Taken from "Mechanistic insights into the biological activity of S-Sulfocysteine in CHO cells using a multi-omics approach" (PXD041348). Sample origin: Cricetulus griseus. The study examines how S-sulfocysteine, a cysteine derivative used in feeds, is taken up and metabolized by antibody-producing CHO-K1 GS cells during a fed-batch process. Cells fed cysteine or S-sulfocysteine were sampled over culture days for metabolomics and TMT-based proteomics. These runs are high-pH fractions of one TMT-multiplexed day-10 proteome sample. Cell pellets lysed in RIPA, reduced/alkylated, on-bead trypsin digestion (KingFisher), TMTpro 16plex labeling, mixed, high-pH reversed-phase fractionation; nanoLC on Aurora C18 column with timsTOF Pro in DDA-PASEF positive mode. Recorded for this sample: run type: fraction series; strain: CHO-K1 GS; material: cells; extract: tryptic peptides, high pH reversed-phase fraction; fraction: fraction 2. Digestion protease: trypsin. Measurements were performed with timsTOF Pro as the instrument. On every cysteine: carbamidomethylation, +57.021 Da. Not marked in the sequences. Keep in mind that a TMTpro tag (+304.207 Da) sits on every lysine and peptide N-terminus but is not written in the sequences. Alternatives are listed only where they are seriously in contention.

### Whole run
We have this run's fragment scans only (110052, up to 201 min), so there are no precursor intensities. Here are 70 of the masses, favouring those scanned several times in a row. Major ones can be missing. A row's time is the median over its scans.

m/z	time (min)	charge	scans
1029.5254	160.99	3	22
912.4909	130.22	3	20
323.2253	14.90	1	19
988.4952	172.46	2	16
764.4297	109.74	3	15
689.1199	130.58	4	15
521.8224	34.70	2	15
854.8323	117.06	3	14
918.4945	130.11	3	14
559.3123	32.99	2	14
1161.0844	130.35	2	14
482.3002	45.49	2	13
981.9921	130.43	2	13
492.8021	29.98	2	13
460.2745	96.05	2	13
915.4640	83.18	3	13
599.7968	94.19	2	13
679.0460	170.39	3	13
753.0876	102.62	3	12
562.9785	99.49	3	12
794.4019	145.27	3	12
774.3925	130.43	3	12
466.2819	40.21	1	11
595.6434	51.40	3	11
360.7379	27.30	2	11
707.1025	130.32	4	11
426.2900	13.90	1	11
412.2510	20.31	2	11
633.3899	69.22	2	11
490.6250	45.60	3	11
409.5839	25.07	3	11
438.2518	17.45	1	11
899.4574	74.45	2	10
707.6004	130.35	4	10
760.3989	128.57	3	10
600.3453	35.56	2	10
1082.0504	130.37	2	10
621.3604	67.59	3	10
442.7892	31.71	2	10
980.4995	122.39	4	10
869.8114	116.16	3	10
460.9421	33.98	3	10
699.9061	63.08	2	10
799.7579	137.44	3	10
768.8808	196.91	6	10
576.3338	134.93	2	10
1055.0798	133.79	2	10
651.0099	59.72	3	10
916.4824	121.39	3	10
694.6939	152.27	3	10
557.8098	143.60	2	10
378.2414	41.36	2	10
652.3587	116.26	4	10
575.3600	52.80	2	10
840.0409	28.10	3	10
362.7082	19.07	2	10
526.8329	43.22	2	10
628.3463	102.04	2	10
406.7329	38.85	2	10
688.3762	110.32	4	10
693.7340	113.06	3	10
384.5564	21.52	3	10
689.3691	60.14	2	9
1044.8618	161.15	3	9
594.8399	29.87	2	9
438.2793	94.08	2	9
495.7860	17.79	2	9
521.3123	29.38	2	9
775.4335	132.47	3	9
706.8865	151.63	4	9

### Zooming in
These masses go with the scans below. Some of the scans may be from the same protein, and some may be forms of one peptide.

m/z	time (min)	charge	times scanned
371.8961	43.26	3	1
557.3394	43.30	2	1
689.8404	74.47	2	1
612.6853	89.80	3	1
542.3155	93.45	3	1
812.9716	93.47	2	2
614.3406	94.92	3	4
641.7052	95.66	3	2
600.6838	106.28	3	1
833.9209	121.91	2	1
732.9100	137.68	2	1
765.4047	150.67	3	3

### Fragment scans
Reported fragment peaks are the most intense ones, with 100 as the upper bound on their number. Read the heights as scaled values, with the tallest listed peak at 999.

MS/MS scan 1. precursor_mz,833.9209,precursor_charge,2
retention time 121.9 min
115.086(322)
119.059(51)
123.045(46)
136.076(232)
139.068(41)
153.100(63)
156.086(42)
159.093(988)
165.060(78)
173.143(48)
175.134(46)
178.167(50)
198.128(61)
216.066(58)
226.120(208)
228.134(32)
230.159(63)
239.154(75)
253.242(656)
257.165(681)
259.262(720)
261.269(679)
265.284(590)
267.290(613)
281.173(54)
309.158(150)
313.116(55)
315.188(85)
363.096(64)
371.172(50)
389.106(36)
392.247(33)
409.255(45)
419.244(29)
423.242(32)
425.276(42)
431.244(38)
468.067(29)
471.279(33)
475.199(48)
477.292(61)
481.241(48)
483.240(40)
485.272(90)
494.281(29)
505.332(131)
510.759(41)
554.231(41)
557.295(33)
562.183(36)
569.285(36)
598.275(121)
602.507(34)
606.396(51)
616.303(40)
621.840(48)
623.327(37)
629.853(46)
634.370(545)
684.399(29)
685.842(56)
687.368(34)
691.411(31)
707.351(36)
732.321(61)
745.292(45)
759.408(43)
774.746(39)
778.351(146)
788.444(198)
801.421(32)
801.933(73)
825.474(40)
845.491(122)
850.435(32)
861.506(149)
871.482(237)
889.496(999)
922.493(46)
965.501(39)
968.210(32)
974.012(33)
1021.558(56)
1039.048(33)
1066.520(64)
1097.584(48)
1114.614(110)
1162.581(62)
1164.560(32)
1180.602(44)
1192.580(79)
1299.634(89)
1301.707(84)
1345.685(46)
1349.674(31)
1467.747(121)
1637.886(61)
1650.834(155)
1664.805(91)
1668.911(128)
Top candidate: SLEPGTPQWANY (high)
Protein: Galactokinase (I79_014328, G3HTU8)
Fragment matches: y6 at 778.351, b1 at 392.247, b2 at 505.332, b3 at 634.370, b5 at 788.444, b6 at 889.496, b8 at 1114.614, b6-H2O at 871.482, b8-NH3 at 1097.584, b11-H2O at 1467.747, a6 at 861.506, internal-PGTPQ at 481.241, Imm-Y at 136.076, Imm-W at 159.093

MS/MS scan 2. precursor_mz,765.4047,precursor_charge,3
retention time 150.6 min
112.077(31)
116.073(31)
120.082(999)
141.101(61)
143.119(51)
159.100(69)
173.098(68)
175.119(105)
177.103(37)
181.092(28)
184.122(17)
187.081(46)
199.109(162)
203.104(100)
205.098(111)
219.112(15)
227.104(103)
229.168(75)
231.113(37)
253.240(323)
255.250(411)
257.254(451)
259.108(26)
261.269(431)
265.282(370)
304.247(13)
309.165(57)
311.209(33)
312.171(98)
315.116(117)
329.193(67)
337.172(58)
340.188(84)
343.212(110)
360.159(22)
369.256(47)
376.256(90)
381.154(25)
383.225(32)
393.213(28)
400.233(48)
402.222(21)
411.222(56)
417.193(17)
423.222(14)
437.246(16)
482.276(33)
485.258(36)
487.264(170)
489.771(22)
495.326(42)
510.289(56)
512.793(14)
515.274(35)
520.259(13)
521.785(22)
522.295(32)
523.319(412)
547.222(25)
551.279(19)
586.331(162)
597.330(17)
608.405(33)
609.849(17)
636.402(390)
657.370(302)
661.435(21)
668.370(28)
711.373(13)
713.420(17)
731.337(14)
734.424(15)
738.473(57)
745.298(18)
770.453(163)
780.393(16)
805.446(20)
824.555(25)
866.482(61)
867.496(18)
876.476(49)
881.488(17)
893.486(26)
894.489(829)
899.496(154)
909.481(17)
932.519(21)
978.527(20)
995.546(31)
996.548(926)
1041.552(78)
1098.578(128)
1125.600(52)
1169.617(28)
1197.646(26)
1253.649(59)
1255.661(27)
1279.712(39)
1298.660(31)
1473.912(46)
Top candidate: AFLEEFGAEPELAVSAPGR (very high)
Protein: Galactokinase (I79_014328, G3HTU8)
Fragment matches: y1 at 175.119, y3 at 329.193, y4 at 400.233, y5 at 487.264, y6 at 586.331, y7 at 657.370, y8 at 770.453, y9 at 899.496, y10 at 996.548, y11 at 1125.600, y13 at 1253.649, b1 at 376.256, b2 at 523.319, b3 at 636.402, b5 at 894.489, b6 at 1041.552, b7 at 1098.578, b8 at 1169.617, b9 at 1298.660, y9-H2O at 881.488, y10-H2O++ at 489.771, b5-H2O at 876.476, a2 at 495.326, a3 at 608.405, internal-FG-CO at 177.103, internal-EP-CO at 199.109, internal-FG at 205.098, internal-EP at 227.104, internal-PEL at 340.188, internal-PELA at 411.222, internal-PELAV at 510.289, Imm-F at 120.082

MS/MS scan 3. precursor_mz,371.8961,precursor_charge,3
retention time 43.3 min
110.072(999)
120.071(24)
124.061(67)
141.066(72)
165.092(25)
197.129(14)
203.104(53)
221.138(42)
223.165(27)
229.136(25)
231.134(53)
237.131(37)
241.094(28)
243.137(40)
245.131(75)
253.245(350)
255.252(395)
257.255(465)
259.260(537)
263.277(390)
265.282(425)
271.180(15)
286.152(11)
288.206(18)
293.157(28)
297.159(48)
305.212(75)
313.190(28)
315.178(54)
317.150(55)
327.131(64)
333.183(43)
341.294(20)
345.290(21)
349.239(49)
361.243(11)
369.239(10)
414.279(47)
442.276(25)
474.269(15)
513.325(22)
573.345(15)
Top candidate: HVVGEIR (high)
Protein: Galactokinase (I79_014328, G3HTU8)
Fragment matches: y2 at 288.206, y4 at 474.269, y5 at 573.345, b1 at 442.276, y2-NH3 at 271.180, a1 at 414.279, Imm-H at 110.072, cleaved tag at 305.212

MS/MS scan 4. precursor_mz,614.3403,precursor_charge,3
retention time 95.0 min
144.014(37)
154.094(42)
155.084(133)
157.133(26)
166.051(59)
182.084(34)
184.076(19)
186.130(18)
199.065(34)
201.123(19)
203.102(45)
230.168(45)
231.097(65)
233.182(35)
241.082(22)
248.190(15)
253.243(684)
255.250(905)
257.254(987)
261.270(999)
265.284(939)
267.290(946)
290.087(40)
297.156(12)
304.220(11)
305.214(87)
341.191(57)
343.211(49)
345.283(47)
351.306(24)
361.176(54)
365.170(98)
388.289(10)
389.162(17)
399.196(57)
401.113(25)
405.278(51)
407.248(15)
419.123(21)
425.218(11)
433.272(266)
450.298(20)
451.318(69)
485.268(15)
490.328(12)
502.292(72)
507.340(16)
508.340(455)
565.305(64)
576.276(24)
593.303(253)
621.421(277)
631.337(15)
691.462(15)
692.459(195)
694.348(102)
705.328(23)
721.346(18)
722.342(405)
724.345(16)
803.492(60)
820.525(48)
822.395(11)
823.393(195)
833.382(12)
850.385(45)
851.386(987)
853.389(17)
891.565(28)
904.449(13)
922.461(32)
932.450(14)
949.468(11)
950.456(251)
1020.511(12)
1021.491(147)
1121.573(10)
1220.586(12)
Top candidate: QCEEVAQALGK (very high)
Protein: Galactokinase (I79_014328, G3HTU8)
Fragment matches: y1 at 451.318, y2 at 508.340, y3 at 621.421, y4 at 692.459, y5 at 820.525, y6 at 891.565, b1 at 433.272, b2 at 593.303, b3 at 722.342, b4 at 851.386, b5 at 950.456, b6 at 1021.491, b8 at 1220.586, y2-H2O at 490.328, y5-NH3 at 803.492, b2-NH3 at 576.276, b4-H2O at 833.382, b5-H2O at 932.450, a1 at 405.278, a2 at 565.305, a3 at 694.348, a4 at 823.393, a5 at 922.461, internal-CEE-H2O at 401.113, internal-CEE at 419.123, cleaved tag at 305.214

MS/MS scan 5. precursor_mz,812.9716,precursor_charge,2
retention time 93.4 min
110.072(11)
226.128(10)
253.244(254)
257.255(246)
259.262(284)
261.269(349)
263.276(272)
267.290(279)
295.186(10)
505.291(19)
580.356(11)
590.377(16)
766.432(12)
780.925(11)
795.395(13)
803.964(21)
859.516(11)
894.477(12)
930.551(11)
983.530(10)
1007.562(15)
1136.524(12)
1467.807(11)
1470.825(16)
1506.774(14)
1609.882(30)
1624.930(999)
Top candidate: AELLQADEK (high)
Protein: Equilibrative nucleoside transporter 2 (Slc29a2, G3I2H4)
Fragment matches: y2 at 580.356, y5 at 894.477, y6 at 1007.562, b2 at 505.291, b5 at 859.516, b6 at 930.551, a3 at 590.377, precursor-H2O++ at 803.964, precursor at 1624.930

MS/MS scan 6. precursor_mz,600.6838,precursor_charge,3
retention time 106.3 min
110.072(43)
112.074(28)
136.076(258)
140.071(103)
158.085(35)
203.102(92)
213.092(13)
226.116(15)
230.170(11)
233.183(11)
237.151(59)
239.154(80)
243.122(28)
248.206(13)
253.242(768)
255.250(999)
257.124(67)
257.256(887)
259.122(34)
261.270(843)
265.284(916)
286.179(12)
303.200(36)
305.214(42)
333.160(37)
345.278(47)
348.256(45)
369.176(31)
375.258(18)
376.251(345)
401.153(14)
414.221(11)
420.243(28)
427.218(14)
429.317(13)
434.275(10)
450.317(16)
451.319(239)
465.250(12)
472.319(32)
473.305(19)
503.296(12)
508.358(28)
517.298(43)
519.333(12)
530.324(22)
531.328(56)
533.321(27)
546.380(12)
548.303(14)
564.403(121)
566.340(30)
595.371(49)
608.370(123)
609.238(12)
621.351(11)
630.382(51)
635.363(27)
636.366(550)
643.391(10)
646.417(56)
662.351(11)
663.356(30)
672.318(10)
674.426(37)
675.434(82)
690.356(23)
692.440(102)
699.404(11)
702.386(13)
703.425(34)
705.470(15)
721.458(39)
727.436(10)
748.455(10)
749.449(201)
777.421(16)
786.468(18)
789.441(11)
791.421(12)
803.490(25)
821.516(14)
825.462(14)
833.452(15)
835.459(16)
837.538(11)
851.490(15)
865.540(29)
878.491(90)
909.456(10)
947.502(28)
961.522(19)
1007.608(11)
Top candidate: APYLETEQLK (very high)
Protein: CD166 antigen (Alcam, A0A9J7FWE8)
Fragment matches: y1 at 451.319, y2 at 564.403, b1 at 376.251, b2 at 473.305, b3 at 636.366, b4 at 749.449, b5 at 878.491, y3-NH3 at 675.434, y4-H2O at 803.490, y6-H2O++ at 517.298, b6-H2O at 961.522, a1 at 348.256, a3 at 608.370, a4 at 721.458, Imm-Y at 136.076, cleaved tag at 305.214

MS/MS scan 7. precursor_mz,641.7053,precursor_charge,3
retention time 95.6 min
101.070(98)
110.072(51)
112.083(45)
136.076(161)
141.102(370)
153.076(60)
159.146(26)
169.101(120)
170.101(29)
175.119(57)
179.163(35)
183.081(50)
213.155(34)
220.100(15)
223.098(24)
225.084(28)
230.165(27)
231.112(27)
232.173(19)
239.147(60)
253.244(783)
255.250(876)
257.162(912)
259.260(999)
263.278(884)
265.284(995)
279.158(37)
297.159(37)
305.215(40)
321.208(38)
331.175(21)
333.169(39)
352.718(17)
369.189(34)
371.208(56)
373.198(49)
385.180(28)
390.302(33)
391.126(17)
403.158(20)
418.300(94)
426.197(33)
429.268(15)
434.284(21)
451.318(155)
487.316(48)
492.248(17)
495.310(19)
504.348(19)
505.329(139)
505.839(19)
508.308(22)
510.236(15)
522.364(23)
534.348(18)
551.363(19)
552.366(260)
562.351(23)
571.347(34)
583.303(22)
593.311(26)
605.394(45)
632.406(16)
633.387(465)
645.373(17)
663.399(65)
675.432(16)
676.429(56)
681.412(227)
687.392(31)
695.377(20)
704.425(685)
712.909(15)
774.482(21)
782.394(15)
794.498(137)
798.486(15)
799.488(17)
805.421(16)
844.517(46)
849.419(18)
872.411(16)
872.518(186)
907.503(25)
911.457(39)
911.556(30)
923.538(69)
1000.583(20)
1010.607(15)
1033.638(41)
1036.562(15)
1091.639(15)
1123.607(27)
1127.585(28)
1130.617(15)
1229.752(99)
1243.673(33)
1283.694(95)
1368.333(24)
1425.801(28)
Top candidate: LSQAPAQELETK (very high)
Protein: Equilibrative nucleoside transporter 2 (Slc29a2, G3I2H4)
Fragment matches: y1 at 451.318, y2 at 552.366, y3 at 681.412, y4 at 794.498, y5 at 923.538, b1 at 418.300, b2 at 505.329, b3 at 633.387, b4 at 704.425, b6 at 872.518, b7 at 1000.583, y2-H2O at 534.348, y3-H2O at 663.399, b2-H2O at 487.316, b4-NH3 at 687.392, a1 at 390.302, a3 at 605.394, a4 at 676.429, a6 at 844.517, internal-PAQE at 426.197, Imm-Q at 101.070, cleaved tag at 305.215

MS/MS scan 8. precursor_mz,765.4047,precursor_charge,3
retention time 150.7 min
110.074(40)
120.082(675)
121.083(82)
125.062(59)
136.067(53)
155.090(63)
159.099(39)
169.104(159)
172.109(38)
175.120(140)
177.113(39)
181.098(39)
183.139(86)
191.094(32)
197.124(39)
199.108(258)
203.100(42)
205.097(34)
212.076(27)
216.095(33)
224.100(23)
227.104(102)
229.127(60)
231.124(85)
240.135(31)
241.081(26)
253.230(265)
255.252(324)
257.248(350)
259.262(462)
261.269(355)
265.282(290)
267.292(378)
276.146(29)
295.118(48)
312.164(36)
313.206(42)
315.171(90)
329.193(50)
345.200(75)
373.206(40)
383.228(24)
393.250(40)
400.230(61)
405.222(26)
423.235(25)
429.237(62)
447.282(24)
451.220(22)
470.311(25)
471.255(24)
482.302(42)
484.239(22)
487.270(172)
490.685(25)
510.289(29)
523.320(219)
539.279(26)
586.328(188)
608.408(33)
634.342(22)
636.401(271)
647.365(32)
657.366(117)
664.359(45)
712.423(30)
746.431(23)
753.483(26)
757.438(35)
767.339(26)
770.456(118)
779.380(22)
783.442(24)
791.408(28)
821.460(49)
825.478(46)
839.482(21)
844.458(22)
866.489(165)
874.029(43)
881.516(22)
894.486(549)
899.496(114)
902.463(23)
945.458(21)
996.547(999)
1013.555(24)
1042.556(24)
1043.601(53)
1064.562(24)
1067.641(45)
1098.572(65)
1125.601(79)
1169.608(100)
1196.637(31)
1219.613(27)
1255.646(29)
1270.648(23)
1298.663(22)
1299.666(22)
The same precursor as scan 2 and at about the same time. The peaks in common include scan 2's y4, y5, y6, y7, y8, y9, y10 and y11.
Top candidate: AFLEEFGAEPELAVSAPGR (very high)
Protein: Galactokinase (I79_014328, G3HTU8)
Fragment matches: y1 at 175.120, y3 at 329.193, y4 at 400.230, y5 at 487.270, y6 at 586.328, y7 at 657.366, y8 at 770.456, y9 at 899.496, y10 at 996.547, y11 at 1125.601, y12 at 1196.637, b2 at 523.320, b3 at 636.401, b5 at 894.486, b7 at 1098.572, b8 at 1169.608, b9 at 1298.663, y3-NH3 at 312.164, a3 at 608.408, a5 at 866.489, internal-EP-CO at 199.108, internal-FG at 205.097, internal-EP at 227.104, internal-PELAV at 510.289, Imm-F at 120.082, b9 isotope at 1299.666

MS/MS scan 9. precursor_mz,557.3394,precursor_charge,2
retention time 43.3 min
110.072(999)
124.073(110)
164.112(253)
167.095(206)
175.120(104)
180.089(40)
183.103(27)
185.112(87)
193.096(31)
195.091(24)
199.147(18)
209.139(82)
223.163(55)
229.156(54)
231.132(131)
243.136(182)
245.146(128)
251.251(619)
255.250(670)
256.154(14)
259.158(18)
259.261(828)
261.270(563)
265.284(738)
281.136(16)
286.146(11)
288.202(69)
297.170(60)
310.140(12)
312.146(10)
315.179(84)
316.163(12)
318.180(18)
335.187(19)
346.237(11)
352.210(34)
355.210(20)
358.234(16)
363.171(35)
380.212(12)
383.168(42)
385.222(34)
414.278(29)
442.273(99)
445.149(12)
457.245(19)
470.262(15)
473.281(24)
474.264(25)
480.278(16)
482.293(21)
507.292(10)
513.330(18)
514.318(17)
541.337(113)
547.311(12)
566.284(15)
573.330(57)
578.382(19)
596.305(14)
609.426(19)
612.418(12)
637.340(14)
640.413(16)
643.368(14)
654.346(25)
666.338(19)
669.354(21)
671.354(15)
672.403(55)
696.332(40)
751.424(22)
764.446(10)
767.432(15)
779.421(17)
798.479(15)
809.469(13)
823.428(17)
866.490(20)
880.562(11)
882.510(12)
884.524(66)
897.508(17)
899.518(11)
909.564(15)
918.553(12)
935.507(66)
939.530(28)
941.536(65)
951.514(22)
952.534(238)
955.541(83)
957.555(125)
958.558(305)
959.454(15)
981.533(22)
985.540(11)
Same neutral mass as scan 3, in a different charge state and at about the same time. Recurring here: scan 3's b1, y2 and y4.
Top candidate: HVVGEIR (high)
Protein: Galactokinase (I79_014328, G3HTU8)
Fragment matches: y1 at 175.120, y2 at 288.202, y4 at 474.264, y5 at 573.330, y6 at 672.403, b1 at 442.273, b2 at 541.337, b3 at 640.413, y4-NH3 at 457.245, a1 at 414.278, a3 at 612.418, Imm-H at 110.072

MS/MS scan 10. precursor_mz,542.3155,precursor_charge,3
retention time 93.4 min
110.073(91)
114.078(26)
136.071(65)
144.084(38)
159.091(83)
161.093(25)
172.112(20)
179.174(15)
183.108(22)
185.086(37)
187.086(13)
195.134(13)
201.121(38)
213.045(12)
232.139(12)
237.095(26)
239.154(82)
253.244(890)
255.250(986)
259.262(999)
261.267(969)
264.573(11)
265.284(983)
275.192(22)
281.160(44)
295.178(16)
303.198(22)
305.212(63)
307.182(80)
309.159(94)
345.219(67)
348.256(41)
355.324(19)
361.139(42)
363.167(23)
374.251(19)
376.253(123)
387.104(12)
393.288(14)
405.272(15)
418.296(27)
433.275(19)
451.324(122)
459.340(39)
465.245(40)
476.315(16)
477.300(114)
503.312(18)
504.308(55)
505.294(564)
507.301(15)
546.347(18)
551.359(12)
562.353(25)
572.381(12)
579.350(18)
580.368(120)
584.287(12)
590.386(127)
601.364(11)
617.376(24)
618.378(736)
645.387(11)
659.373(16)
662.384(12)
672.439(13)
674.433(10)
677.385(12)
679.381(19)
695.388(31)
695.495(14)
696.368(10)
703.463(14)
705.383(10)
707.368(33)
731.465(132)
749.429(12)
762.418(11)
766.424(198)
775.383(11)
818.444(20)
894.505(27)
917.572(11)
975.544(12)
Top candidate: AELLQADEK (very high)
Protein: Equilibrative nucleoside transporter 2 (Slc29a2, G3I2H4)
Fragment matches: y1 at 451.324, y2 at 580.368, y3 at 695.388, y4 at 766.424, b1 at 376.253, b2 at 505.294, b3 at 618.378, b4 at 731.465, y2-H2O at 562.353, y3-H2O at 677.385, a1 at 348.256, a2 at 477.300, a3 at 590.386

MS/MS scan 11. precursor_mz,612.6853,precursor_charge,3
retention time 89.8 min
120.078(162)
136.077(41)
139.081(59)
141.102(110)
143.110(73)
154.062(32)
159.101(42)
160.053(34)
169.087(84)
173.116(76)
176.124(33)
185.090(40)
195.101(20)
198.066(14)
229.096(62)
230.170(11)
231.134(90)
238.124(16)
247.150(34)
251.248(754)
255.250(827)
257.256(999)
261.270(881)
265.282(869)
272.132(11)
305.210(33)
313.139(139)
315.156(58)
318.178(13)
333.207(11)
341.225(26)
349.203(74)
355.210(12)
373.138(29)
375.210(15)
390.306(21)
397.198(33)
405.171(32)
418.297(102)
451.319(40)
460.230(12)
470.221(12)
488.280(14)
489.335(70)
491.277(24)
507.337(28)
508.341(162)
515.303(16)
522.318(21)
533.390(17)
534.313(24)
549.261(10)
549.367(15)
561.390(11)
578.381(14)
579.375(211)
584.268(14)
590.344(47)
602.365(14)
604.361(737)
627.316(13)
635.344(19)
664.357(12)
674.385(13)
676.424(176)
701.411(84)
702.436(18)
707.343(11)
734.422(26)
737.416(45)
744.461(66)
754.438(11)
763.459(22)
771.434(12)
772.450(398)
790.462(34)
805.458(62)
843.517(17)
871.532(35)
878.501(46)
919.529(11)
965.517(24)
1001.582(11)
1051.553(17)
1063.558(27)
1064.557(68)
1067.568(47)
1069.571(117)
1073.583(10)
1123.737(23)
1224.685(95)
Top candidate: LADPAVSDSPAGK (very high)
Protein: Fibroblast growth factor receptor 4 (I79_003906, G3H181)
Fragment matches: y1 at 451.319, y2 at 508.341, y3 at 579.375, y4 at 676.424, y5 at 763.459, y6 at 878.501, y7 at 965.517, b1 at 418.297, b2 at 489.335, b3 at 604.361, b4 at 701.411, b5 at 772.450, b6 at 871.532, b8 at 1073.583, b5-H2O at 754.438, a1 at 390.306, internal-PAVSD at 470.221

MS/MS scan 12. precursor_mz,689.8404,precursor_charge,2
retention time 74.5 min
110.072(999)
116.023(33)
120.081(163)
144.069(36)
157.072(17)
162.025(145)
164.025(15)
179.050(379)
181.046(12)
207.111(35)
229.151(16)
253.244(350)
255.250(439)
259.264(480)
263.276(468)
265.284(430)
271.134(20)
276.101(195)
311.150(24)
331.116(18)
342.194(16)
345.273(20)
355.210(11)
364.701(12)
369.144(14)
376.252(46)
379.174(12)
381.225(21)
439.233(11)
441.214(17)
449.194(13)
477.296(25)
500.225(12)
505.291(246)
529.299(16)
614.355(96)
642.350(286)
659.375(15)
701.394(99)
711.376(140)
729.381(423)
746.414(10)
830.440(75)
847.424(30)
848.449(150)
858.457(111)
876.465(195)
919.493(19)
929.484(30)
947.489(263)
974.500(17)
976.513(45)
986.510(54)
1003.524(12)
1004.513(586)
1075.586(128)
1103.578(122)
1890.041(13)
Top candidate: AEHSFAGVPC (very high)
Protein: Galactokinase (I79_014328, G3HTU8)
Fragment matches: y1 at 179.050, y2 at 276.101, b1 at 376.252, b2 at 505.291, b3 at 642.350, b4 at 729.381, b5 at 876.465, b6 at 947.489, b7 at 1004.513, b8 at 1103.578, b4-H2O at 711.376, b5-H2O at 858.457, b6-H2O at 929.484, b7-H2O at 986.510, a2 at 477.296, a3 at 614.355, a4 at 701.394, a6 at 919.493, a7 at 976.513, a8 at 1075.586, Imm-H at 110.072, Imm-F at 120.081

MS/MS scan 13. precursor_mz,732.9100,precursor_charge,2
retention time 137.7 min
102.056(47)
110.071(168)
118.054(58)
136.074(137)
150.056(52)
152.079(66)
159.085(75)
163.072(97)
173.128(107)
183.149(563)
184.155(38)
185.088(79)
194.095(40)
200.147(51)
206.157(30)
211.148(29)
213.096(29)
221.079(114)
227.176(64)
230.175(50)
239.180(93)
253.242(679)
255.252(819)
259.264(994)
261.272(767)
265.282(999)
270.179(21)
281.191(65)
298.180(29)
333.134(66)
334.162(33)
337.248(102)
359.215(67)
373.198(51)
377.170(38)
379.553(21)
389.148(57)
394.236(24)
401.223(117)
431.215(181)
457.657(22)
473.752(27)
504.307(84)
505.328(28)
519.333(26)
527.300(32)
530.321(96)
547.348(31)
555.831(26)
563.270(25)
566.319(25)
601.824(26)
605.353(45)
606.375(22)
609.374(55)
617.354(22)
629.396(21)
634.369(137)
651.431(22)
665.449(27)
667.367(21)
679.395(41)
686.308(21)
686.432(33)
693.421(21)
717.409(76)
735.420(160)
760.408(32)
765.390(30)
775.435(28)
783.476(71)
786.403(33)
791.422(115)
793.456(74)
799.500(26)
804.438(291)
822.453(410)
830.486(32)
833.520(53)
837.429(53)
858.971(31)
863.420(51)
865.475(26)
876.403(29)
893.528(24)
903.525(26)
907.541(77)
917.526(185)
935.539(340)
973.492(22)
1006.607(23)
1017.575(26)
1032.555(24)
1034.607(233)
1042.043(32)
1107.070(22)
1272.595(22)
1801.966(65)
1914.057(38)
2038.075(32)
Top candidate: SLETSLVPLSD (very high)
Protein: Galactokinase (I79_014328, G3HTU8)
Fragment matches: y2 at 221.079, y3 at 334.162, y4 at 431.215, b2 at 505.328, b3 at 634.369, b4 at 735.420, b5 at 822.453, b6 at 935.539, b7 at 1034.607, b4-H2O at 717.409, b5-H2O at 804.438, b6-H2O at 917.526, a3 at 606.375, a6 at 907.541, a7 at 1006.607, Imm-E at 102.056

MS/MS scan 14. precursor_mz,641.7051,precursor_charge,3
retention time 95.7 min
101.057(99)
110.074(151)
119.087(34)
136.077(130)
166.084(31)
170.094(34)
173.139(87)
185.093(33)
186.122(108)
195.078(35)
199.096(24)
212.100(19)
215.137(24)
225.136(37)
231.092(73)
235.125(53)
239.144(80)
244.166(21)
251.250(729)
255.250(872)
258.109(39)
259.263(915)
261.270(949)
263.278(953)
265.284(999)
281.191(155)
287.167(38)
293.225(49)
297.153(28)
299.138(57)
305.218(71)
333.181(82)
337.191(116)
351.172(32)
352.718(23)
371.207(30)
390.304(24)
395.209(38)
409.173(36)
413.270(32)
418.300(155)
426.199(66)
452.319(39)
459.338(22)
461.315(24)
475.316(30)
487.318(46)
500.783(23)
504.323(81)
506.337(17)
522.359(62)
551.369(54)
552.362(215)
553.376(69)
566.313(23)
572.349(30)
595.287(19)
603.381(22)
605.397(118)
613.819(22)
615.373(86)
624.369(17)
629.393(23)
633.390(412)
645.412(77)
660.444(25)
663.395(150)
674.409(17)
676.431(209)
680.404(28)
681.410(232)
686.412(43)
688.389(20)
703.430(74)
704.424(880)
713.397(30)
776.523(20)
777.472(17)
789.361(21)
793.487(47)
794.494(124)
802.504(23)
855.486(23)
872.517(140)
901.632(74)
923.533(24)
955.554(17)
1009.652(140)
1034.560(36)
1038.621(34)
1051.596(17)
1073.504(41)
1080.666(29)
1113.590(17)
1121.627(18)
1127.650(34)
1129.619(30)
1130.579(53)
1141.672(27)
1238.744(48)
The same precursor as scan 7 and at about the same time. The peaks in common include that scan's b1, b3, b4, b6, y2, y3, y4 and y5.
Top candidate: LSQAPAQELETK (very high)
Protein: Equilibrative nucleoside transporter 2 (Slc29a2, G3I2H4)
Fragment matches: y2 at 552.362, y3 at 681.410, y4 at 794.494, y5 at 923.533, y6 at 1051.596, b1 at 418.300, b3 at 633.390, b4 at 704.424, b6 at 872.517, b8 at 1129.619, y3-H2O at 663.395, y4-NH3 at 777.472, y6-NH3 at 1034.560, b2-H2O at 487.318, b3-H2O at 615.373, b4-H2O at 686.412, b6-NH3 at 855.486, a1 at 390.304, a3 at 605.397, a4 at 676.431, internal-QAP at 297.153, internal-PAQE at 426.199

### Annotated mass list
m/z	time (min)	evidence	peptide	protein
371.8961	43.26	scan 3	HVVGEIR	Galactokinase (G3HTU8)
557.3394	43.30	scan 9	HVVGEIR	Galactokinase (G3HTU8)
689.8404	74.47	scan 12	AEHSFAGVPC	Galactokinase (G3HTU8)
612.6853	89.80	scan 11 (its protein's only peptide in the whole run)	LADPAVSDSPAGK	Fibroblast growth factor receptor 4 (G3H181) (rests on one peptide)
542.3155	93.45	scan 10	AELLQADEK	Slc29a2
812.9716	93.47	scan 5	AELLQADEK	Slc29a2
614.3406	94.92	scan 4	QCEEVAQALGK	Galactokinase (G3HTU8)
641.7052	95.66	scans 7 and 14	LSQAPAQELETK	Slc29a2
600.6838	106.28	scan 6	APYLETEQLK	Alcam
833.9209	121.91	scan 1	SLEPGTPQWANY	Galactokinase (G3HTU8)
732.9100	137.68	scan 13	SLETSLVPLSD	Galactokinase (G3HTU8)
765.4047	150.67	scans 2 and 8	AFLEEFGAEPELAVSAPGR	Galactokinase (G3HTU8)

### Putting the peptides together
- Scans 1, 2, 3, 4, 8, 9, 12 and 13: 6 peptides of Galactokinase (I79_014328, G3HTU8). These scans cover residues 24-42, 103-114, 178-187, 210-220, 247-257 and 285-291 of its 397 residues.
- Scans 5, 7, 10 and 14: 2 peptides of Equilibrative nucleoside transporter 2 (Slc29a2, G3I2H4). These scans cover residues 226-246 of its 458 residues.